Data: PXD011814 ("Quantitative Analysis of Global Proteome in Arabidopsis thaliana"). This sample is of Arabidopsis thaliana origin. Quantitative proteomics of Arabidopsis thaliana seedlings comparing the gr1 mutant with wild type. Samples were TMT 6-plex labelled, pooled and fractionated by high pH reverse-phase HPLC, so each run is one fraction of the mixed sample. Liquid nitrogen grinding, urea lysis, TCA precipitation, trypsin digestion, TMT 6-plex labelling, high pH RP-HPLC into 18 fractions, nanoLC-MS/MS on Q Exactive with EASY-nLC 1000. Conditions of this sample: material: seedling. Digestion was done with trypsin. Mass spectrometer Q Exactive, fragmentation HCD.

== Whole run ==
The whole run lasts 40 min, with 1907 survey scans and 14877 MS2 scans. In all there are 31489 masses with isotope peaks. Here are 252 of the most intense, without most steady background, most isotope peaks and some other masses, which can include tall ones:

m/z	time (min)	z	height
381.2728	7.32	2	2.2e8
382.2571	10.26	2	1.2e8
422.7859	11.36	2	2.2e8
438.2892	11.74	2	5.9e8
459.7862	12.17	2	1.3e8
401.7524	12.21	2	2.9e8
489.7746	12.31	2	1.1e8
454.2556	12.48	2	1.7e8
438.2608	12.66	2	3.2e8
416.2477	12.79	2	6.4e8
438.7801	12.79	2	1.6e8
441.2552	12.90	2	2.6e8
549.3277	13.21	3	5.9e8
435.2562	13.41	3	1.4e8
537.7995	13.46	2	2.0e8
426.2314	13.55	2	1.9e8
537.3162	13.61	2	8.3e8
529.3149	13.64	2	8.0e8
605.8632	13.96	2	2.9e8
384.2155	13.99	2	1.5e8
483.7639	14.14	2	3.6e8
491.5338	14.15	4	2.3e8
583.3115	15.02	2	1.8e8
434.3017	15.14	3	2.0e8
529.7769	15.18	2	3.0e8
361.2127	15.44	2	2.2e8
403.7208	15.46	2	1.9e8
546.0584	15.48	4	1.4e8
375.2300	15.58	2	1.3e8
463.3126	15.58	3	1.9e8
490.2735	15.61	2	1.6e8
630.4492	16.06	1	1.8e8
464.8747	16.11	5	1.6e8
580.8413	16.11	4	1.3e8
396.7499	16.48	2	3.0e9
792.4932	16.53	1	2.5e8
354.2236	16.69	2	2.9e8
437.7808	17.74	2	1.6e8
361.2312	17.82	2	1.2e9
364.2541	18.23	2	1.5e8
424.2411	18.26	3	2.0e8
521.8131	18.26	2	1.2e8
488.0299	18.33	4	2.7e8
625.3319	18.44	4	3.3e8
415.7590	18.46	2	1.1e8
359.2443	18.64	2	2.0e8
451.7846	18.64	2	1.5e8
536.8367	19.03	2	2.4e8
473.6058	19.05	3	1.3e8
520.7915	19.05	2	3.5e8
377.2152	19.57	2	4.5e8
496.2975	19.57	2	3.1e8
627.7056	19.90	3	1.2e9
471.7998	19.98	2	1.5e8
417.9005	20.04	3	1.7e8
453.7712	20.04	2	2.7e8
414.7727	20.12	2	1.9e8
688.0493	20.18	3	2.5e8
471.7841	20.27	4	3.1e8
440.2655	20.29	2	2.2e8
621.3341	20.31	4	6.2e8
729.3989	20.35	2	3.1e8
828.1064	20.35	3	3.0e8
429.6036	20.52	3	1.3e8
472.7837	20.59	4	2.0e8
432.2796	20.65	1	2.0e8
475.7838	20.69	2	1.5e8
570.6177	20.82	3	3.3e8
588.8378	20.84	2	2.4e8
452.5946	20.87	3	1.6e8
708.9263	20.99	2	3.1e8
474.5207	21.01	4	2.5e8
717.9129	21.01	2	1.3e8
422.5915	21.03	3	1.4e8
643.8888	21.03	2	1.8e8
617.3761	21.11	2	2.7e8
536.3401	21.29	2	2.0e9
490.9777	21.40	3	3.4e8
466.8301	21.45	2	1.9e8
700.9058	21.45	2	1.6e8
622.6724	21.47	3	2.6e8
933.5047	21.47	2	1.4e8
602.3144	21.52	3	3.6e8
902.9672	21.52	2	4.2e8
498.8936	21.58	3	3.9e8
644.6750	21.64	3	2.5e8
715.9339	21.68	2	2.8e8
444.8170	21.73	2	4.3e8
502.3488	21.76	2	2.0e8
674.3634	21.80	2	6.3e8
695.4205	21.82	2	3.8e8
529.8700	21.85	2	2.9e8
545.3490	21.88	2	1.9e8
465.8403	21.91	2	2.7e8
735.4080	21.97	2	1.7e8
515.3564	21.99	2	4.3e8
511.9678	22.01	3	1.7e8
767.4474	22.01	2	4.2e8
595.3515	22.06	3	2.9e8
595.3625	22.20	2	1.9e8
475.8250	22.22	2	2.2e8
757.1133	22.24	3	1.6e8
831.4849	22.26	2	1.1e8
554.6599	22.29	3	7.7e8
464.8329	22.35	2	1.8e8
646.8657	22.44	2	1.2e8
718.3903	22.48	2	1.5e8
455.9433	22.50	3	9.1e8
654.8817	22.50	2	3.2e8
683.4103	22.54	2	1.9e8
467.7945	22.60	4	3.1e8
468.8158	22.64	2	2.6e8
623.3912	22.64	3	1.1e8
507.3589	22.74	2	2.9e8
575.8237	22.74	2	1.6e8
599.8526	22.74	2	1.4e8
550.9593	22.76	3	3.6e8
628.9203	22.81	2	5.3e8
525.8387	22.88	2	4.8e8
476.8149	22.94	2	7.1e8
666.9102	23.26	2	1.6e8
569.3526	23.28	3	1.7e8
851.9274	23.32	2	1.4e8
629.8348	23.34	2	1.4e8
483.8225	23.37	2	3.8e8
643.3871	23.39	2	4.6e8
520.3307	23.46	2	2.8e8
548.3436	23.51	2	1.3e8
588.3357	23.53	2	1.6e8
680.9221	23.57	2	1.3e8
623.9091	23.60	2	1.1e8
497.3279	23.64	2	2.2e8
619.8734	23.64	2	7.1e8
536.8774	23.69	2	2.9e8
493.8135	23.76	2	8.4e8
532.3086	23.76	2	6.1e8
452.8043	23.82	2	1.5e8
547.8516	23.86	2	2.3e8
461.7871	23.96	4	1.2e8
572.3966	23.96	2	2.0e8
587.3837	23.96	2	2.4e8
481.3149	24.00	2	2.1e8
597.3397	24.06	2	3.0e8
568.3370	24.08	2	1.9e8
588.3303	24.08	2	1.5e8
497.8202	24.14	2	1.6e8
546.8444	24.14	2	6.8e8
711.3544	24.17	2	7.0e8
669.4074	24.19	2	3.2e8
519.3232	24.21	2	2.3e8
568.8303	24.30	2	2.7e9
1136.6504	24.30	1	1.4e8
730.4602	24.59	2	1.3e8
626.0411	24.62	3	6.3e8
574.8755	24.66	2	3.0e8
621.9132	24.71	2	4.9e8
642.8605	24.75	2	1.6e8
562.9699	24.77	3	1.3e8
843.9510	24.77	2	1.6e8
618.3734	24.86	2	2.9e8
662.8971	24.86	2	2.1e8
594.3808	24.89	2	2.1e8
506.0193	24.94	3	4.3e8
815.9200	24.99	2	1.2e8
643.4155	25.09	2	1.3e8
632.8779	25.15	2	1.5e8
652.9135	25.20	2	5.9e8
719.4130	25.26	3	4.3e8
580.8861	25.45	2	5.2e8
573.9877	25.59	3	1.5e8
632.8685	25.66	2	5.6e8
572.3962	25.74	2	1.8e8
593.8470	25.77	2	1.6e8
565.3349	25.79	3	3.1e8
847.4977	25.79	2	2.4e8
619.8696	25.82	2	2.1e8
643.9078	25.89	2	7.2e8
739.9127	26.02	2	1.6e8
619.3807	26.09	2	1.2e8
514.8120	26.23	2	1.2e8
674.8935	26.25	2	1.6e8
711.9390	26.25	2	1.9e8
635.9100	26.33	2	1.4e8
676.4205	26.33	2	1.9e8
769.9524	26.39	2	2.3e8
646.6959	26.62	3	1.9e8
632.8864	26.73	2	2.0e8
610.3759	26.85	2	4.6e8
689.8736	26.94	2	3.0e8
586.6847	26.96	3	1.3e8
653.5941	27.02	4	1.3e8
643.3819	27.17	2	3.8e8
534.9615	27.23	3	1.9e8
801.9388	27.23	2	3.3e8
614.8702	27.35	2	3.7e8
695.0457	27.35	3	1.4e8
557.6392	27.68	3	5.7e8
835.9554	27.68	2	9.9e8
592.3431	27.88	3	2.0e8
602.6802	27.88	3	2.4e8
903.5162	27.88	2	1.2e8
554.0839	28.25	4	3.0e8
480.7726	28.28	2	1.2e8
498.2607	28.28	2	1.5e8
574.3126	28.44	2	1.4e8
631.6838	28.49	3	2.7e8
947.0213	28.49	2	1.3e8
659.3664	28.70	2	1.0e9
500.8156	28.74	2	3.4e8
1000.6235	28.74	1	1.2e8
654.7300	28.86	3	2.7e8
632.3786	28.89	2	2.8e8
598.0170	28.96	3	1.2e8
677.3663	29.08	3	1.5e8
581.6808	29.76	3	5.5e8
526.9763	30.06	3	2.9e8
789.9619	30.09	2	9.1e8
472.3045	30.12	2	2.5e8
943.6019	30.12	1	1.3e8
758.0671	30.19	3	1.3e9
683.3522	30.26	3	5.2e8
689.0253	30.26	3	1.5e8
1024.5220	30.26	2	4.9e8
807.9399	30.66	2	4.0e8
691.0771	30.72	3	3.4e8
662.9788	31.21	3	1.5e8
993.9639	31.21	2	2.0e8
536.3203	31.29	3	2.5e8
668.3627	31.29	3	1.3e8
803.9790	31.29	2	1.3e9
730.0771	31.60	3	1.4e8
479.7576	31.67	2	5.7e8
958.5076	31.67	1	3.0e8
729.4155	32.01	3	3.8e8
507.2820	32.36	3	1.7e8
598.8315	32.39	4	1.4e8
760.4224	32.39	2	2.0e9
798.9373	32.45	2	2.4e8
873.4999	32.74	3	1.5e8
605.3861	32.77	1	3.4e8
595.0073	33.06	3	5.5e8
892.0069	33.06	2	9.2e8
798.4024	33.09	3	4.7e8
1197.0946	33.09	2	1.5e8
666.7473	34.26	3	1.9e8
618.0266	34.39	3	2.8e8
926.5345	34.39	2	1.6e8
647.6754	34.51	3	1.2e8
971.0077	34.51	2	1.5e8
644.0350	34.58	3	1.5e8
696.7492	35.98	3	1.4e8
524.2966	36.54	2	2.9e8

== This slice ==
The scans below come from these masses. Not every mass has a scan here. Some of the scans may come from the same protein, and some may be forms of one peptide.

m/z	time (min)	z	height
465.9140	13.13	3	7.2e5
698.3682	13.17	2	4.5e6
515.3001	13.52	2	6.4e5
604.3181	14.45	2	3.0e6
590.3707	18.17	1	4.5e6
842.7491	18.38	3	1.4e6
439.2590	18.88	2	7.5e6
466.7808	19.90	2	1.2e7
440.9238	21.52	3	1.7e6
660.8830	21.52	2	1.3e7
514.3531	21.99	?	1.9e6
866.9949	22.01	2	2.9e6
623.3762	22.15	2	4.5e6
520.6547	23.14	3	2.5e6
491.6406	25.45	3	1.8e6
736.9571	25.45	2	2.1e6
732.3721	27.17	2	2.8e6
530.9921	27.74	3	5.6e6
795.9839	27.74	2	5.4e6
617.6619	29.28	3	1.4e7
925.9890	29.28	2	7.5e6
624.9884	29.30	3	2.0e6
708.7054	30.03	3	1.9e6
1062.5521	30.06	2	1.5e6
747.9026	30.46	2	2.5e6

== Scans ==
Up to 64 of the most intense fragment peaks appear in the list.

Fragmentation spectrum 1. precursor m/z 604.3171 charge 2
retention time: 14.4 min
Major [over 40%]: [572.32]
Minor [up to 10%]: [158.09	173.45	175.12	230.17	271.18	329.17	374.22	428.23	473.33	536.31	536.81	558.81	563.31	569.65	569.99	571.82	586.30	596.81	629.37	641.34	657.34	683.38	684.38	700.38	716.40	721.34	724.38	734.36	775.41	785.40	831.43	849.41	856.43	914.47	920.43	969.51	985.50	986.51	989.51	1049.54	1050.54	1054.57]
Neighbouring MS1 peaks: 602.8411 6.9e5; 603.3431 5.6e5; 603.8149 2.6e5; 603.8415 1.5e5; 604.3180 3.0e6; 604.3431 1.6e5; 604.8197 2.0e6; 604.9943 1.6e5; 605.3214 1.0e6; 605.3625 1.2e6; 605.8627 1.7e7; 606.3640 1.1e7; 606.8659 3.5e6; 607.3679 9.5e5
Peak identities: y1-NH3 (158.09); y1 (175.12); tag ion (230.17); y2-NH3 (271.18); b2-CH4SO (428.23); parent-CH4SO(2+) (572.32); b4-CH4SO (586.30); y6 (629.37); b5-CH4SO (657.34); y7 (716.40); b5 (721.34); b6-CH4SO (785.40); y8 (831.43); b7-CH4SO (856.43); b7 (920.43)
Peptide call: (+229.16)-M(+15.99)DSAAQALR
Assignment confidence: 90%

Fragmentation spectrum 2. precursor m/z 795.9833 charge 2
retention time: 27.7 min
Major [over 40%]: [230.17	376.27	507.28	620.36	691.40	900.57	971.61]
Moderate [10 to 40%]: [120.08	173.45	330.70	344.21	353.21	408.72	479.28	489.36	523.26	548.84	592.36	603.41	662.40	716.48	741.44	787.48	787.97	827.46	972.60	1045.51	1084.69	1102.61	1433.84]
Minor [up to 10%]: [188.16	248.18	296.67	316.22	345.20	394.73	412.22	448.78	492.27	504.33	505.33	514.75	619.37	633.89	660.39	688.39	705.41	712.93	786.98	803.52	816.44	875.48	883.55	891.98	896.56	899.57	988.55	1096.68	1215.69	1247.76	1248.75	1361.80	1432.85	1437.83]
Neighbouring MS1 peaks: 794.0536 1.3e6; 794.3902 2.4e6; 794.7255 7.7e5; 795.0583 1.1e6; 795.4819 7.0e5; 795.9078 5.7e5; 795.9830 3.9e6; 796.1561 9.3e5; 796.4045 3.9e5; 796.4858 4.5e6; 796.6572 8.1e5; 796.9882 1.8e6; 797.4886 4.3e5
Peak identities: tag ion (230.17); a1 (316.22); b1 (344.21); y1 (376.27); internal PSLN (412.22); a2 (479.28); y2 (489.36); b2 (507.28); a3 (592.36); y3 (603.41); b3 (620.36); b4 (691.40); y4 (716.48); parent-H2O(2+) (786.98); parent-NH3(2+) (787.48); y5 (803.52); b6 (875.48); y6-NH3 (883.55); y6 (900.57); y7 (971.61); b7 (988.55); y8 (1084.69); b8 (1102.61); b9 (1215.69); y9 (1247.76)
Peptide call: (+229.16)-NYLAPSLNIK(+229.16)
Assignment confidence: 99%

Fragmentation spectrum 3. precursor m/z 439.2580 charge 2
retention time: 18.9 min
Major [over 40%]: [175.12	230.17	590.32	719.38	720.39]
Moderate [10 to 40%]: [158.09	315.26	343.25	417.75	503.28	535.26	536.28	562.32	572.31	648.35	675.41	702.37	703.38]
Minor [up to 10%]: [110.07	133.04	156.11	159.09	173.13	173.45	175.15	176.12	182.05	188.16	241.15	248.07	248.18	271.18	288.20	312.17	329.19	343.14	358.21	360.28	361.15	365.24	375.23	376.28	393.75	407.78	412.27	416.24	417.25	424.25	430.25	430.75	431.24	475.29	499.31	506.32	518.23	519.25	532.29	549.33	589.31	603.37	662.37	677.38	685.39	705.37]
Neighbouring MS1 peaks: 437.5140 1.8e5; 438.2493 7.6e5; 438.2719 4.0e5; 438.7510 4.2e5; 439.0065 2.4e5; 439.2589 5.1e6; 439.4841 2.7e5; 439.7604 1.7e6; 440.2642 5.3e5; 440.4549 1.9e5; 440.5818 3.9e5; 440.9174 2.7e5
Peak identities: no ion series assigned
Peptide call: unassigned

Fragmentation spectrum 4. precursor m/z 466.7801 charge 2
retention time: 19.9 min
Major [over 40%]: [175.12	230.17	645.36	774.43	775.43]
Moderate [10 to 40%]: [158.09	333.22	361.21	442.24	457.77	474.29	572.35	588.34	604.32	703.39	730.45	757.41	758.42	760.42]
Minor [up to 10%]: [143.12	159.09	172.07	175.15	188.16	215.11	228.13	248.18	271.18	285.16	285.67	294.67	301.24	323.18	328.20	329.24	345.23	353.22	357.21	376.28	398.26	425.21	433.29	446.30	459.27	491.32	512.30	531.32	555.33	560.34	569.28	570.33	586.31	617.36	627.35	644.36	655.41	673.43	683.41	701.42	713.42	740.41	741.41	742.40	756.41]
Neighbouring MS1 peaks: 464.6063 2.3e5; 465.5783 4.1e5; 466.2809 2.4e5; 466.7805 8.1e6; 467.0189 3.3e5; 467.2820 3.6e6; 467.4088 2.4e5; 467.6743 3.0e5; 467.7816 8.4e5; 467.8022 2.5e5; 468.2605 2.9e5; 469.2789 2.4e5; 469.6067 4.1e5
Peak identities: y1-NH3 (158.09); y1 (175.12); internal IGG (228.13); tag ion (230.17); internal GGVA (285.16); y3-NH3 (328.20); a1 (333.22); y3 (345.23); b1 (361.21); y5-NH3 (442.24); a2 (446.30); parent-H2O(2+) (457.77); y5 (459.27); b2 (474.29); b3 (531.32); y6-NH3 (555.33); a4 (560.34); b4-H2O (570.33); y6 (572.35); b4 (588.34)
Peptide call: (+229.16)-MIGGVAR
Assignment confidence: 80%
Alternatives: (+229.16)-MGGLGIR, 10%

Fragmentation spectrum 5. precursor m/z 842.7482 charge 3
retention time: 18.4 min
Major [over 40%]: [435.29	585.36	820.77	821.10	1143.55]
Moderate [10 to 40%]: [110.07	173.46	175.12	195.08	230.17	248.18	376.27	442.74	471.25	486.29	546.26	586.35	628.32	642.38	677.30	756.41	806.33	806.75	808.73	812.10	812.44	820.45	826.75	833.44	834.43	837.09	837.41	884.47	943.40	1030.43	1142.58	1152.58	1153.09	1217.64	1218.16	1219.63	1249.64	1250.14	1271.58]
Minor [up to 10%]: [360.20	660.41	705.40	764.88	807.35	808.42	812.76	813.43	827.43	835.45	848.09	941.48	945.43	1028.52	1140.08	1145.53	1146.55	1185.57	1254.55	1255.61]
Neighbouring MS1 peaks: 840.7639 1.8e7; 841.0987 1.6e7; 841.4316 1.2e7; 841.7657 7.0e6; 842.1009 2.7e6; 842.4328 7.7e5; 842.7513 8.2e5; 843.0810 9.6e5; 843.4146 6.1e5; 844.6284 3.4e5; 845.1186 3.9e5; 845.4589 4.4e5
Peak identities: immonium H (110.07); y1 (175.12); tag ion (230.17); y3 (360.20); b3 (486.29); y5 (546.26); b4 (585.36); b5 (642.38); y6 (677.30); b6 (756.41); y7 (806.33); parent-NH3(3+) (837.09); b7 (884.47); b8 (941.48); y8 (943.40); b9 (1028.52); y9 (1030.43); b10 (1142.58); y11-NH3 (1254.55); y11 (1271.58)
Peptide call: (+229.16)-ANAVGNQGSNIQLSHEMGEQGR
Assignment confidence: 99%

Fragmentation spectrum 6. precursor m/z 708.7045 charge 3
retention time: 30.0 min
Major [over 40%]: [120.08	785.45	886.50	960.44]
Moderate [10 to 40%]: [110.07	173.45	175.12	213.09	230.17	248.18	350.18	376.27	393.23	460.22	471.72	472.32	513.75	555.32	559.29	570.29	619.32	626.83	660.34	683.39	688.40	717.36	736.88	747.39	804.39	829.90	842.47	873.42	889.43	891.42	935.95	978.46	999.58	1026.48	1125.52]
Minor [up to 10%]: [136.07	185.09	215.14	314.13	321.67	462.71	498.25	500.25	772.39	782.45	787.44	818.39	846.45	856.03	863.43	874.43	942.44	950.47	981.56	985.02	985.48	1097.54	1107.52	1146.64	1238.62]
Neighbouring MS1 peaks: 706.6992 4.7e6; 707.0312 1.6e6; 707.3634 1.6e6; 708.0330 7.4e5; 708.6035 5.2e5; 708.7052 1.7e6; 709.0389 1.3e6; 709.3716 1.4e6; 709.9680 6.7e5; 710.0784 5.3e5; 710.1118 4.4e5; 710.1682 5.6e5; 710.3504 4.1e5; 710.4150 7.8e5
Peak identities: immonium F (120.08); y1 (175.12); internal PS (185.09); internal LT (215.14); tag ion (230.17); internal PSE (314.13); y7(2+) (393.23); b2 (460.22); y4 (472.32); internal PSEIA (498.25); b3 (559.29); b4 (660.34); y6 (688.40); b5 (717.36); y7 (785.45); b6 (804.39); a7 (863.43); b7-H2O (873.42); y8 (886.50); b7 (891.42); b8-H2O (960.44); b8 (978.46); y9-H2O (981.56); y9 (999.58); b9-H2O (1107.52); b9 (1125.52); y10 (1146.64); b10 (1238.62)
Peptide call: (+229.16)-DDVTGSSSFLTPSEIAIR
Assignment confidence: 99%

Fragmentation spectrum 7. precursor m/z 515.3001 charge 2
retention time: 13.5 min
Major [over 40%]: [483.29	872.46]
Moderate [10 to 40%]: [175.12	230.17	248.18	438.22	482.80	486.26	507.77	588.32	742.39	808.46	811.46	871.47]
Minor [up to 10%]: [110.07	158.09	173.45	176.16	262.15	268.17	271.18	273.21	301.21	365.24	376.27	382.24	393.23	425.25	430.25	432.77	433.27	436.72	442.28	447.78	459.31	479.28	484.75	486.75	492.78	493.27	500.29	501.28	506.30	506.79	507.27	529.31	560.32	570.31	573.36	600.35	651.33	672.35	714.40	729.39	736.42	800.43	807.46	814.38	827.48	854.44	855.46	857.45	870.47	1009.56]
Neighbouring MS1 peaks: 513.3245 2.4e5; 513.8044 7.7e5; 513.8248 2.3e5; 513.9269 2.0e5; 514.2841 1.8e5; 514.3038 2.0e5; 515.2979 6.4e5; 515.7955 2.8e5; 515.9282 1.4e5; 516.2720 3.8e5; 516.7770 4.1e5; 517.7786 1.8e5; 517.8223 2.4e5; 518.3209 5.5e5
Peak identities: y1-NH3 (158.09); y1 (175.12); tag ion (230.17); internal PGL (268.17); y2-NH3 (271.18); a1 (273.21); b1 (301.21); y4-NH3 (425.25); b2 (430.25); y4 (442.28); b3 (501.28); parent-H2O(2+) (506.30); y5 (529.31); a4 (560.32); b4-H2O (570.31); b4 (588.32); y6 (600.35); a6 (714.40); y7 (729.39); b6 (742.39)
Peptide call: (+229.16)-AEASPGLR
Assignment confidence: 90%

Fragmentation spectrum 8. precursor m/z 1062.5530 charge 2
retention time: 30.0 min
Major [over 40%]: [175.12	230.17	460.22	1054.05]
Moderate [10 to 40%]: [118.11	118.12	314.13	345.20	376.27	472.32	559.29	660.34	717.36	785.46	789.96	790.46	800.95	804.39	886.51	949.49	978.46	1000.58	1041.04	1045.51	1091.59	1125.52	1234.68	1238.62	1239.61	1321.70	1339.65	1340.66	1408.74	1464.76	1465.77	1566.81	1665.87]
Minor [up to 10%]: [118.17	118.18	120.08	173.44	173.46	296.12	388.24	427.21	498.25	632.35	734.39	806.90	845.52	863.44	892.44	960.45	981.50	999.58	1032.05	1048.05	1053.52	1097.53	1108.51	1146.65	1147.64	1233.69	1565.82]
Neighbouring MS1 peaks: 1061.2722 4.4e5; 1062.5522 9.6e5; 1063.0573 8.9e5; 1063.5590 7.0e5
Same neutral mass as scan 6, at another charge and at about the same time. The peaks in common include that scan's b9, b10, y1, y4, y7, y8, y9 and y10.
Peak identities: immonium F (120.08); y1 (175.12); tag ion (230.17); internal PSE-H2O (296.12); internal PSE (314.13); b1 (345.20); internal PSEI (427.21); b2 (460.22); y4 (472.32); internal PSEIA (498.25); b3 (559.29); a4 (632.35); b4 (660.34); b5 (717.36); y7 (785.46); b6 (804.39); y8 (886.51); b8-H2O (960.45); b8 (978.46); y9 (999.58); y9+i (1000.58); parent-NH3(2+) (1054.05); a9 (1097.53); b9 (1125.52); y10 (1146.65); y11 (1233.69); b10 (1238.62); b11 (1339.65); y14 (1464.76); y15 (1565.82)
Peptide call: (+229.16)-DDVTGSSSFLTPSEIAIR
Assignment confidence: 99%

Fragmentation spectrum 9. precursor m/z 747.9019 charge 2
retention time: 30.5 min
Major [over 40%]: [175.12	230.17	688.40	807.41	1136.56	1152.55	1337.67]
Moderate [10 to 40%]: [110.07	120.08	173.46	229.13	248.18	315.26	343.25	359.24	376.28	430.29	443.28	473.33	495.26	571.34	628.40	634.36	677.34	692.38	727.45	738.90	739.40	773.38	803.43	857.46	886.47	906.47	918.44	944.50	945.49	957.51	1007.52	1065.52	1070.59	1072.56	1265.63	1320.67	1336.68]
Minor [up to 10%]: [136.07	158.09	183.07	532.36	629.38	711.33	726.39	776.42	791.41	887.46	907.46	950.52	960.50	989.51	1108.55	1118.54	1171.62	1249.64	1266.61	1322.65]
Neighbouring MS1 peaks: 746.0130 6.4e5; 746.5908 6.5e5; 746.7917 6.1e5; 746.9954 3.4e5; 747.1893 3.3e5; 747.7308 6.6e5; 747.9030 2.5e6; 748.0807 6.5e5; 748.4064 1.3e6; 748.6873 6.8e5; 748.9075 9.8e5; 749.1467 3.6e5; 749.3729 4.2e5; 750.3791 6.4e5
Peak identities: immonium F (120.08); y1-NH3 (158.09); y1 (175.12); y2-NH3 (229.13); tag ion (230.17); a1 (315.26); b1 (343.25); y3 (359.24); b2 (430.29); y6 (688.40); b4 (692.38); parent-H2O(2+) (738.90); parent-NH3(2+) (739.40); y7 (803.43); b5 (807.41); b6 (906.47); y8 (918.44); b7-H2O (989.51); b7 (1007.52); y9 (1065.52); b8-H2O (1118.54); b8 (1136.56); y10 (1152.55); b9 (1249.64); b10 (1320.67)
Peptide call: (+229.16)-ISFDDVTEIAR
Assignment confidence: 99%

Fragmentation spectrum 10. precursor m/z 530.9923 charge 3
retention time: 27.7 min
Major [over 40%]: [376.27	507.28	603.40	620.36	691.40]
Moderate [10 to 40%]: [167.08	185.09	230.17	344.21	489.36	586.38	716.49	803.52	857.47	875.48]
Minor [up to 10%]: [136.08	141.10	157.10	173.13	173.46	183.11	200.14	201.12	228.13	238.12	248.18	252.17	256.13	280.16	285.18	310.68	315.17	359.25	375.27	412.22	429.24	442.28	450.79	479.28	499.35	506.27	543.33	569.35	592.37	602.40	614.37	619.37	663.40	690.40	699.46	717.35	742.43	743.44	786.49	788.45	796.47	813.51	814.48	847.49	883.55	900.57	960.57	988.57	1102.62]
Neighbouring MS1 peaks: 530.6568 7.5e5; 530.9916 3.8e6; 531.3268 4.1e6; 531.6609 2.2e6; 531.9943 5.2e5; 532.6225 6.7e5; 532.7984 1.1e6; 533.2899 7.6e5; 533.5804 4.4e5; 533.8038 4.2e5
Same neutral mass as scan 2, in a different charge state and at about the same time. Recurring here: that scan's b7, b8, y1, y2, y3, y4, y5 and y6.
Peak identities: immonium Y (136.08); internal PS-CO (157.10); internal PS-H2O (167.08); internal SL-CO (173.13); internal SL-H2O (183.11); internal PS (185.09); internal LN-CO (200.14); internal SL (201.12); internal LN (228.13); tag ion (230.17); internal APS-H2O (238.12); internal APS (256.13); internal SLN (315.17); b1 (344.21); y1-NH3 (359.25); y1 (376.27); internal PSLN (412.22); y6-NH3(2+) (442.28); y6(2+) (450.79); a2 (479.28); y2 (489.36); b2 (507.28); y3-NH3 (586.38); a3 (592.37); y3 (603.40); b3 (620.36); a4 (663.40); b4 (691.40); y4-NH3 (699.46); y4 (716.49); y5-NH3 (786.49); b5 (788.45); y5 (803.52); a6 (847.49); b6-H2O (857.47); b6 (875.48); y6-NH3 (883.55); y6 (900.57); a7 (960.57); b7 (988.57); b8 (1102.62)
Peptide call: (+229.16)-NYLAPSLNIK(+229.16)
Assignment confidence: 99%

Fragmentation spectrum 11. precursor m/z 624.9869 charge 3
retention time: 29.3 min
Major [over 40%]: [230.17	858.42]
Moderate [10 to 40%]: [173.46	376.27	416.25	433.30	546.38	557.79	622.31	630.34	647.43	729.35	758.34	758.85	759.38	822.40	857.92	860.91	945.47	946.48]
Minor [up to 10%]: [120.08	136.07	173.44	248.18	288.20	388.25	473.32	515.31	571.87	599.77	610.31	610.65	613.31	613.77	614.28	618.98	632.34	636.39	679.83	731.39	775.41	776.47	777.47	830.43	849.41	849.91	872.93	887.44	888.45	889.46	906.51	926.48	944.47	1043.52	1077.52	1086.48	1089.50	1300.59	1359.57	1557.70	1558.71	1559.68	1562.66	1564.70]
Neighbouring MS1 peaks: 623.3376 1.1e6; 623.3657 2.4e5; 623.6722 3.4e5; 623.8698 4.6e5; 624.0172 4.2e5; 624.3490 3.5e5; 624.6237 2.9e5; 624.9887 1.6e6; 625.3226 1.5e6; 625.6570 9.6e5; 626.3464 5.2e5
Peak identities: tag ion (230.17); y1 (376.27); a1 (388.25); b1 (416.25); y2 (433.30); b2 (515.31); y3 (546.38); y9(2+) (557.79); y10-H2O(2+) (613.31); parent-H2O(3+) (618.98); y10(2+) (622.31); b3 (630.34); y4 (647.43); y11(2+) (679.83); y12(2+) (729.35); a4 (731.39); b4 (759.38); b5 (830.43); b6 (887.44); b6+i (888.45); b6+2i (889.46); b7 (944.47); y8 (1043.52)
Peptide call: (+229.16)-WVDEAGGMETLGK(+229.16) plus a sodium ion in place of a proton (+21.982 Da), site not determined
Assignment confidence: 90%

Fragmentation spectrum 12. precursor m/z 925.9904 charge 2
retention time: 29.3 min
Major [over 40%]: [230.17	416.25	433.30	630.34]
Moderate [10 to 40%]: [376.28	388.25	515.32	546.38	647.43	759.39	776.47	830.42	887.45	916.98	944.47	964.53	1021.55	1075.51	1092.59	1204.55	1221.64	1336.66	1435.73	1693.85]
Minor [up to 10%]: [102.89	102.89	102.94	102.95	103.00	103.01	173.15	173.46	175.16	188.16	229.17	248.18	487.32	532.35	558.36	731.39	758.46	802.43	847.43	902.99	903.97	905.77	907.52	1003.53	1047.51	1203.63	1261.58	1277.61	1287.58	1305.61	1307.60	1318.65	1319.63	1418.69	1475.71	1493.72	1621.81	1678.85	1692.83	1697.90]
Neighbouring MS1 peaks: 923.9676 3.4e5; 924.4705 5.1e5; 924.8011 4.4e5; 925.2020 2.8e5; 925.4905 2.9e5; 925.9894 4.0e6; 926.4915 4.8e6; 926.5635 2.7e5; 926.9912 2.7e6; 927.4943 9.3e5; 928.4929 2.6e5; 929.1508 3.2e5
Relative to scan 11, the neutral mass is about 21.97 Da lighter. The peaks in common include scan 11's b4, b5, b6, b7, y1, y2, y3 and y4. Shifted by that mass: scan 11's y8 to 1021.55.
Peak identities: tag ion (230.17); y1 (376.28); a1 (388.25); b1 (416.25); y2 (433.30); a2 (487.32); b2 (515.32); y3 (546.38); b3 (630.34); y4 (647.43); a4 (731.39); y5-H2O (758.46); b4 (759.39); y5 (776.47); a5 (802.43); b5 (830.42); b6 (887.45); y6 (907.52); parent-H2O(2+) (916.98); b7 (944.47); y7 (964.53); y8 (1021.55); a8 (1047.51); b8 (1075.51); y9 (1092.59); y10-H2O (1203.63); b9 (1204.55); y10 (1221.64); a10 (1277.61); b10-H2O (1287.58); b10 (1305.61); y11-H2O (1318.65); y11-NH3 (1319.63); y11 (1336.66); b11 (1418.69); y12 (1435.73); b12 (1475.71)
Peptide call: (+229.16)-WVDEAGGMETLGK(+229.16)
Assignment confidence: 99%

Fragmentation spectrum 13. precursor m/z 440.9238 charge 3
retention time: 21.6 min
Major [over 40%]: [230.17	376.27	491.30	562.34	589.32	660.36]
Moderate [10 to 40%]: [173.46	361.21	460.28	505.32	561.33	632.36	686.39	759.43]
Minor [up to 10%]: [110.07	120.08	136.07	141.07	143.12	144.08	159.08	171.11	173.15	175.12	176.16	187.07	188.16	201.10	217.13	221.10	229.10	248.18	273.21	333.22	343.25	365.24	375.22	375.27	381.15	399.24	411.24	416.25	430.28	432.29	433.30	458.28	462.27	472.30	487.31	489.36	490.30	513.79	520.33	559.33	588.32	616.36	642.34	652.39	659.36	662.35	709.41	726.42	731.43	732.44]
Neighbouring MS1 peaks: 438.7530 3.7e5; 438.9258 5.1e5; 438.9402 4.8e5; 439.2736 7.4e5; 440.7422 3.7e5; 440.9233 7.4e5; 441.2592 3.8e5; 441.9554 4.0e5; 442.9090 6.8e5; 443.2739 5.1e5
Peak identities: internal AV-CO (143.12); internal AD-CO (159.08); internal AV (171.11); internal AD (187.07); tag ion (230.17); a1 (333.22); b1 (361.21); y1 (376.27); a2 (432.29); b2 (460.28); y2 (491.30); a3 (561.33); y3 (562.34); b3 (589.32); a4 (632.36); b4-H2O (642.34); b4 (660.36); a5 (731.43); y5 (732.44); b5 (759.43)
Peptide call: (+229.16)-MVEAVADK(+229.16)
Assignment confidence: 99%

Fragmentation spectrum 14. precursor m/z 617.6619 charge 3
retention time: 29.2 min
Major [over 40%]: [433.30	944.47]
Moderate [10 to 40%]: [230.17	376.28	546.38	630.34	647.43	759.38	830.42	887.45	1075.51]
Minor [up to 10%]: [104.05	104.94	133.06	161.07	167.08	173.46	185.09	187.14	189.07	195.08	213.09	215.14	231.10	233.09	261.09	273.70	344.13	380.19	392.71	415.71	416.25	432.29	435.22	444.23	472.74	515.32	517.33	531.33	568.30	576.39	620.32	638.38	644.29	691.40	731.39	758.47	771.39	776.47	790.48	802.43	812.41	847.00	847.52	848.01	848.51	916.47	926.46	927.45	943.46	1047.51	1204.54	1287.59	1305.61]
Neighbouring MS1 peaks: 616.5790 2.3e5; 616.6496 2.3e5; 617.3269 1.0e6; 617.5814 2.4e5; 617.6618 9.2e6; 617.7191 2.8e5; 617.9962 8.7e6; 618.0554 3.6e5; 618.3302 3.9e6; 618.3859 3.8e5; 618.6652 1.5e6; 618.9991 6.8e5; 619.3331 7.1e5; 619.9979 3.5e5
The same neutral mass as scan 12, in a different charge state and at about the same time. The peaks in common include that scan's b7, b8, b9, y1, y2, y3, y4 and y5.
Peak identities: immonium M (104.05); internal GM-CO (161.07); internal TL-CO (187.14); internal GM (189.07); internal ET-H2O (213.09); internal TL (215.14); tag ion (230.17); internal ET (231.10); internal ME-CO (233.09); internal ME (261.09); y3(2+) (273.70); y1 (376.28); b1 (416.25); y2 (433.30); b2 (515.32); y3 (546.38); b3 (630.34); y4 (647.43); a4 (731.39); b4 (759.38); y5 (776.47); a5 (802.43); b5-H2O (812.41); b5 (830.42); b6 (887.45); a7 (916.47); b7-H2O (926.46); b7 (944.47); a8 (1047.51); b8 (1075.51); b9 (1204.54); b10-H2O (1287.59)
Peptide call: (+229.16)-WVDEAGGMETLGK(+229.16)
Assignment confidence: 99%

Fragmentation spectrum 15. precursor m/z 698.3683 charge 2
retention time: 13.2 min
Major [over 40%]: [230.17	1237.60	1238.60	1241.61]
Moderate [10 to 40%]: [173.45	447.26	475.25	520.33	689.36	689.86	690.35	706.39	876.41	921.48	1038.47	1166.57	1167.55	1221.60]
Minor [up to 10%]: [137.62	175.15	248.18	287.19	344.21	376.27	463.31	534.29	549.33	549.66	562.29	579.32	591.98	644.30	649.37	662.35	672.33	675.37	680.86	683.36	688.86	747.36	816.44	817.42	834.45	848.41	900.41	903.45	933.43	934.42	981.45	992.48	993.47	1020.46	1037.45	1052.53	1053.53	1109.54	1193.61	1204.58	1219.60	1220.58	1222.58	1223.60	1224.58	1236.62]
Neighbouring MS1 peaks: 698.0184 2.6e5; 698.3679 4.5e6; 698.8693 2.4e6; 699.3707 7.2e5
Peak identities: tag ion (230.17); b1 (287.19); b2 (344.21); y1 (376.27); a3 (447.26); y2 (463.31); b3 (475.25); y3 (520.33); a4 (534.29); b4 (562.29); y4 (649.37); a5 (662.35); b5-H2O (672.33); parent-H2O(2+) (689.36); parent-NH3(2+) (689.86); b5 (690.35); y5 (706.39); b6 (747.36); y6-H2O (816.44); y6-NH3 (817.42); y6 (834.45); a7 (848.41); b7 (876.41); y7 (921.48); b8 (933.43); b9 (1020.46); y9 (1109.54)
Peptide call: (+229.16)-GGMSQGEGSK(+229.16)
Assignment confidence: 99%

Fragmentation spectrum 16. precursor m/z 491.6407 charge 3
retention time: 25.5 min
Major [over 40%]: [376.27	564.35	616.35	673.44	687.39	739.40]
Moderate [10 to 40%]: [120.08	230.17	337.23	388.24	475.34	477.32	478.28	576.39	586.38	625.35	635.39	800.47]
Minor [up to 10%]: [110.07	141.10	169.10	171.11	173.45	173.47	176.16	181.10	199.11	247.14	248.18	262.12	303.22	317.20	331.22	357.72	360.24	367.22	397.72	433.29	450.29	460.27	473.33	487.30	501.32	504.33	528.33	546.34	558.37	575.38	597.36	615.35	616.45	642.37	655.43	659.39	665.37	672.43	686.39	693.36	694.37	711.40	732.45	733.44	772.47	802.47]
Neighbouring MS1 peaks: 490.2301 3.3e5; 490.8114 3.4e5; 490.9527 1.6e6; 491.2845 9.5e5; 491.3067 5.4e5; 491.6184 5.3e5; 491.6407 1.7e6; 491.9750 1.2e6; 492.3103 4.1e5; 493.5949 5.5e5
Peak identities: internal PT-CO (171.11); internal PT-H2O (181.10); internal PT (199.11); tag ion (230.17); b1 (317.20); y4(2+) (337.23); a2 (360.24); y1 (376.27); b2 (388.24); a3 (473.33); y2 (475.34); y7-NH3(2+) (478.28); b3 (501.32); y3 (576.39); b4 (616.35); y4-H2O (655.43); a5 (659.39); y4 (673.44); b5 (687.39); a6 (772.47); b6 (800.47)
Peptide call: (+229.16)-SAIDALPTVK(+229.16)
Assignment confidence: 99%
Likely co-fragmented peptide: (+229.16)-TFFNPASTK(+229.16) (3+, m/z 490.95): y2 (477.32); y3 (564.35); b3 (625.35); y4 (635.39); y5 (732.45); b4 (739.40)

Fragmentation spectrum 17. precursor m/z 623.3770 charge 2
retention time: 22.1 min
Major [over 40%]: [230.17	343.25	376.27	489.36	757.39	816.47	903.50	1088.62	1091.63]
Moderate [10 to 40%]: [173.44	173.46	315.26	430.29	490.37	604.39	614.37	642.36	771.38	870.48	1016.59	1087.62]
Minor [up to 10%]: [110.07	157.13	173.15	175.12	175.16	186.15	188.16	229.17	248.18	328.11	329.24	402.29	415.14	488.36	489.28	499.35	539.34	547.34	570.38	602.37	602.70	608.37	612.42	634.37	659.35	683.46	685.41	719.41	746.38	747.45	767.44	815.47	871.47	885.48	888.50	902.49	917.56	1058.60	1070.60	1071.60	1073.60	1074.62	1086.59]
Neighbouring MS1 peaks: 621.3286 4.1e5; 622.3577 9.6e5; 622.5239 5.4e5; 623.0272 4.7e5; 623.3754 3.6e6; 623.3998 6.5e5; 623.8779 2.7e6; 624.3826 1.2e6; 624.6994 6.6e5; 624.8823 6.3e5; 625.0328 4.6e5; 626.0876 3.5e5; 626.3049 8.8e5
Peak identities: tag ion (230.17); a1 (315.26); internal PDD (328.11); b1 (343.25); y1 (376.27); a2 (402.29); internal SPDD (415.14); b2 (430.29); y2 (489.36); a3 (499.35); y3 (604.39); parent-H2O(2+) (614.37); b4 (642.36); y4 (719.41); b5 (757.39); y5 (816.47); b6 (870.48); y6-H2O (885.48); y6 (903.50)
Peptide call: (+229.16)-ISPDDIK(+229.16)
Assignment confidence: 95%

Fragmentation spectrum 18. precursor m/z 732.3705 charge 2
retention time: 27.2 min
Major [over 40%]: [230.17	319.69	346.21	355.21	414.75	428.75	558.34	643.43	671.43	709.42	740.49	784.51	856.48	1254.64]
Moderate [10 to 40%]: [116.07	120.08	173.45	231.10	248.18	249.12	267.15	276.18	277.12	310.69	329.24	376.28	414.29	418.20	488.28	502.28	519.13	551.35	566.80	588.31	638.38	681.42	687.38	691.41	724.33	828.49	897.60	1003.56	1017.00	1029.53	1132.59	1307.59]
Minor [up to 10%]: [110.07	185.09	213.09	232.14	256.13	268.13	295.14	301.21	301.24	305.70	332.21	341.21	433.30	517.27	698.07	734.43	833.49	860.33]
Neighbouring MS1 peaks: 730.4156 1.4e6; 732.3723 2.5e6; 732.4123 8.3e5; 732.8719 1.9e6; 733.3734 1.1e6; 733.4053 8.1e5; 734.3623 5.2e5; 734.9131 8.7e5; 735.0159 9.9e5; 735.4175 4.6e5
Peak identities: immonium H (110.07); y1 (116.07); immonium F (120.08); y2-H2O (213.09); tag ion (230.17); y2 (231.10); b1 (301.21); b5-H2O(2+) (346.21); b5(2+) (355.21); b2 (414.29); b6(2+) (428.75); b7(2+) (502.28); b3 (551.35); b8(2+) (566.80); b4 (638.38); a5 (681.42); b5-H2O (691.41); b5 (709.42); a6 (828.49); b6 (856.48); b7 (1003.56); b8 (1132.59)
Peptide call: (+229.16)-ALHSAFFETDP
Assignment confidence: 99%

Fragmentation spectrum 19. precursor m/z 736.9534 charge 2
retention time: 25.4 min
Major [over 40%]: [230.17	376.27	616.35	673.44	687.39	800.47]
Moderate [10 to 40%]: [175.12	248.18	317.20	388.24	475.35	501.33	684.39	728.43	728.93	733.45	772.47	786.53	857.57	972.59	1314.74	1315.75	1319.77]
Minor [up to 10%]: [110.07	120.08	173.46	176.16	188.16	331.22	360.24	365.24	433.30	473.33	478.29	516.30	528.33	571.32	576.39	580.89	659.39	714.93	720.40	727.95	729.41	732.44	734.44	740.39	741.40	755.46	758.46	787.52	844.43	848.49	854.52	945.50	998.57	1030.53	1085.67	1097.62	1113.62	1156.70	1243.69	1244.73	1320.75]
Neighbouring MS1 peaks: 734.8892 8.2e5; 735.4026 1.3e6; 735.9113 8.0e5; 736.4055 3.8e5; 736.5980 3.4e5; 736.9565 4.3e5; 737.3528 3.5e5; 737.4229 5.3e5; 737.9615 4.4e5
Same neutral mass as scan 16, in a different charge state and at about the same time. The peaks in common include that scan's b3, b4, b5, b6, y1, y2, y3 and y4.
Peak identities: tag ion (230.17); b1 (317.20); a2 (360.24); y1 (376.27); b2 (388.24); a3 (473.33); y2 (475.35); y7-NH3(2+) (478.29); b3 (501.33); y3 (576.39); b4 (616.35); y4 (673.44); b5 (687.39); parent-H2O(2+) (727.95); parent-NH3(2+) (728.43); a6 (772.47); y5 (786.53); b6 (800.47); y6 (857.57); y7 (972.59); b8 (998.57); y8 (1085.67); b9 (1097.62); y9 (1156.70)
Peptide call: (+229.16)-SAIDALPTVK(+229.16)
Assignment confidence: 90%

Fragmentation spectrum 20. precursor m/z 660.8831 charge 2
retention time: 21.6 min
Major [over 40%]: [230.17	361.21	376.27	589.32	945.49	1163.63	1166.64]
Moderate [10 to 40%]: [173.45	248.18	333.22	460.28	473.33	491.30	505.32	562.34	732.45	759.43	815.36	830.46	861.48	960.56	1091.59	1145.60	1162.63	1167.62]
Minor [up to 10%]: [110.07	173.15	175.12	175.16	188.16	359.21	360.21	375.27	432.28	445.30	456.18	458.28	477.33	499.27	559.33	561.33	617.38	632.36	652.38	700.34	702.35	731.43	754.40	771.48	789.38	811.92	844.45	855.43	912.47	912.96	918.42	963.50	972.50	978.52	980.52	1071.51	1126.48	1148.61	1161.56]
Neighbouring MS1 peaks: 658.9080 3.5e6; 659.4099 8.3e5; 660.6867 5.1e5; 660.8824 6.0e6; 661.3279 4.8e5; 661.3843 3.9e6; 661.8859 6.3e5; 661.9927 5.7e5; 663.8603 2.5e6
The same neutral mass as scan 13, in a different charge state and at about the same time. The peaks in common include scan 13's b1, b2, b3, b5, y1, y2, y3 and y5.
Peak identities: tag ion (230.17); a1 (333.22); b1 (361.21); y1 (376.27); a2 (432.28); b2 (460.28); y2 (491.30); a3 (561.33); y3 (562.34); b3 (589.32); a5 (731.43); y5 (732.45); b5 (759.43); b6 (830.46); y6-NH3 (844.45); y6 (861.48); b7 (945.49); y7 (960.56)
Peptide call: (+229.16)-MVEAVADK(+229.16)
Assignment confidence: 99%

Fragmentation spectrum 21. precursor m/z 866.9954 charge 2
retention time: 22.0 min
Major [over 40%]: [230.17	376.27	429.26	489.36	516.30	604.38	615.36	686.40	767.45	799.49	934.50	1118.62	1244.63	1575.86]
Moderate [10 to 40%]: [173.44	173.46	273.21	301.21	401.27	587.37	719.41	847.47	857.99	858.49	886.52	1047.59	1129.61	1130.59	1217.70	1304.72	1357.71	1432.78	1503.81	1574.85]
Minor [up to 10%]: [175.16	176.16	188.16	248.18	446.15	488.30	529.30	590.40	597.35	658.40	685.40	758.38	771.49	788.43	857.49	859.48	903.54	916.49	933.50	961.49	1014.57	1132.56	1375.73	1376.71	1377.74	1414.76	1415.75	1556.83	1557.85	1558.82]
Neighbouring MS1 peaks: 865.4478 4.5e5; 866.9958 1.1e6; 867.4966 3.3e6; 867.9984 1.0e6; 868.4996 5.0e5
Peak identities: tag ion (230.17); a1 (273.21); b1 (301.21); y1 (376.27); a2 (401.27); b2 (429.26); internal SQDD (446.15); a3 (488.30); y2 (489.36); b3 (516.30); a4 (587.37); b4-H2O (597.35); y3 (604.38); b4 (615.36); a5 (658.40); b5 (686.40); y4 (719.41); a6 (771.49); b6 (799.49); y5 (847.47); parent-H2O(2+) (857.99); parent-H2O(2+)+i (858.49); b7 (886.52); y6-H2O (916.49); y6 (934.50); b8 (1014.57); y7 (1047.59); y8 (1118.62); b9 (1129.61); y9 (1217.70); b10 (1244.63); y10 (1304.72); b11 (1357.71); y11-H2O (1414.76); y11-NH3 (1415.75); y11 (1432.78)
Peptide call: (+229.16)-AQSVALSQDDLK(+229.16)
Assignment confidence: 99%

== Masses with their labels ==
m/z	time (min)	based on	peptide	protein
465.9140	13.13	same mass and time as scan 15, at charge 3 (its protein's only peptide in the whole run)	(+229.16)-GGMSQGEGSK(+229.16)	SDH (rests on one peptide)
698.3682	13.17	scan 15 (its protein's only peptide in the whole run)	(+229.16)-GGMSQGEGSK(+229.16)	SDH (rests on one peptide)
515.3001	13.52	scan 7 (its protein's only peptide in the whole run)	(+229.16)-AEASPGLR	AAA+ ATPase domain-containing protein (A0A178W6M4) (rests on one peptide)
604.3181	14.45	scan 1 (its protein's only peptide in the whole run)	(+229.16)-M(+15.99)DSAAQALR	FAD synthase (Q94EY8) (rests on one peptide)
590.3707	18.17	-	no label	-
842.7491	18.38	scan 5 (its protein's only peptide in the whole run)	(+229.16)-ANAVGNQGSNIQLSHEMGEQGR	hypothetical protein (A0A7G2F951) (rests on one peptide)
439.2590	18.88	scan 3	no label	-
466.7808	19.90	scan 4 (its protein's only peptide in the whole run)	(+229.16)-MIGGVAR (uncertain)	CRK28, if the peptide is right (rests on one peptide)
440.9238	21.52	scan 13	(+229.16)-MVEAVADK(+229.16)	RPI3
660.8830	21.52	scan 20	(+229.16)-MVEAVADK(+229.16)	RPI3
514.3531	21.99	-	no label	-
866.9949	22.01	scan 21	(+229.16)-AQSVALSQDDLK(+229.16)	RPI3
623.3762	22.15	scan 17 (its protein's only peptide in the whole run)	(+229.16)-ISPDDIK(+229.16)	CML20 (rests on one peptide)
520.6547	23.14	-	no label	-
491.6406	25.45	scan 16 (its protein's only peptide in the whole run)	(+229.16)-SAIDALPTVK(+229.16)	At3g19950 (rests on one peptide)
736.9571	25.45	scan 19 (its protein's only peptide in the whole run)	(+229.16)-SAIDALPTVK(+229.16)	At3g19950 (rests on one peptide)
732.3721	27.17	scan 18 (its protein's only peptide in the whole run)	(+229.16)-ALHSAFFETDP	AK2 (rests on one peptide)
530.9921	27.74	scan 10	(+229.16)-NYLAPSLNIK(+229.16)	Ribulose bisphosphate carboxylase/oxygenase activase, chloroplastic (A0A5S9WTY3)
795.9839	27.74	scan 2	(+229.16)-NYLAPSLNIK(+229.16)	Ribulose bisphosphate carboxylase/oxygenase activase, chloroplastic (A0A5S9WTY3)
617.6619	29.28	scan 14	(+229.16)-WVDEAGGMETLGK(+229.16)	Ribulose bisphosphate carboxylase/oxygenase activase, chloroplastic (A0A5S9WTY3)
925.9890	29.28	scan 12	(+229.16)-WVDEAGGMETLGK(+229.16)	Ribulose bisphosphate carboxylase/oxygenase activase, chloroplastic (A0A5S9WTY3)
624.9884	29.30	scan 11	(+229.16)-WVDEAGGMETLGK(+229.16), carrying a sodium ion in place of a proton (+21.982 Da) at an undetermined site	Ribulose bisphosphate carboxylase/oxygenase activase, chloroplastic (A0A5S9WTY3)
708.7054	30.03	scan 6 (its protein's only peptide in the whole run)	(+229.16)-DDVTGSSSFLTPSEIAIR	IGMT5 (rests on one peptide)
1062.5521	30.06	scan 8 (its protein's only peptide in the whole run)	(+229.16)-DDVTGSSSFLTPSEIAIR	IGMT5 (rests on one peptide)
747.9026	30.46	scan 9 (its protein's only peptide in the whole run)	(+229.16)-ISFDDVTEIAR	RPL12A (or a close relative) (rests on one peptide)

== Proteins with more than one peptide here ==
- Scans 2, 10, 11, 12 and 14: 2 peptides of Ribulose bisphosphate carboxylase/oxygenase activase, chloroplastic (At1g73110, A0A5S9WTY3). These scans cover residues 153-162 and 367-379 of its 432 residues.
- Scans 13, 20 and 21: 2 peptides of Probable ribose-5-phosphate isomerase 3, chloroplastic (RPI3, Q9S726). These scans cover residues 38-49 and 151-158 of its 276 residues.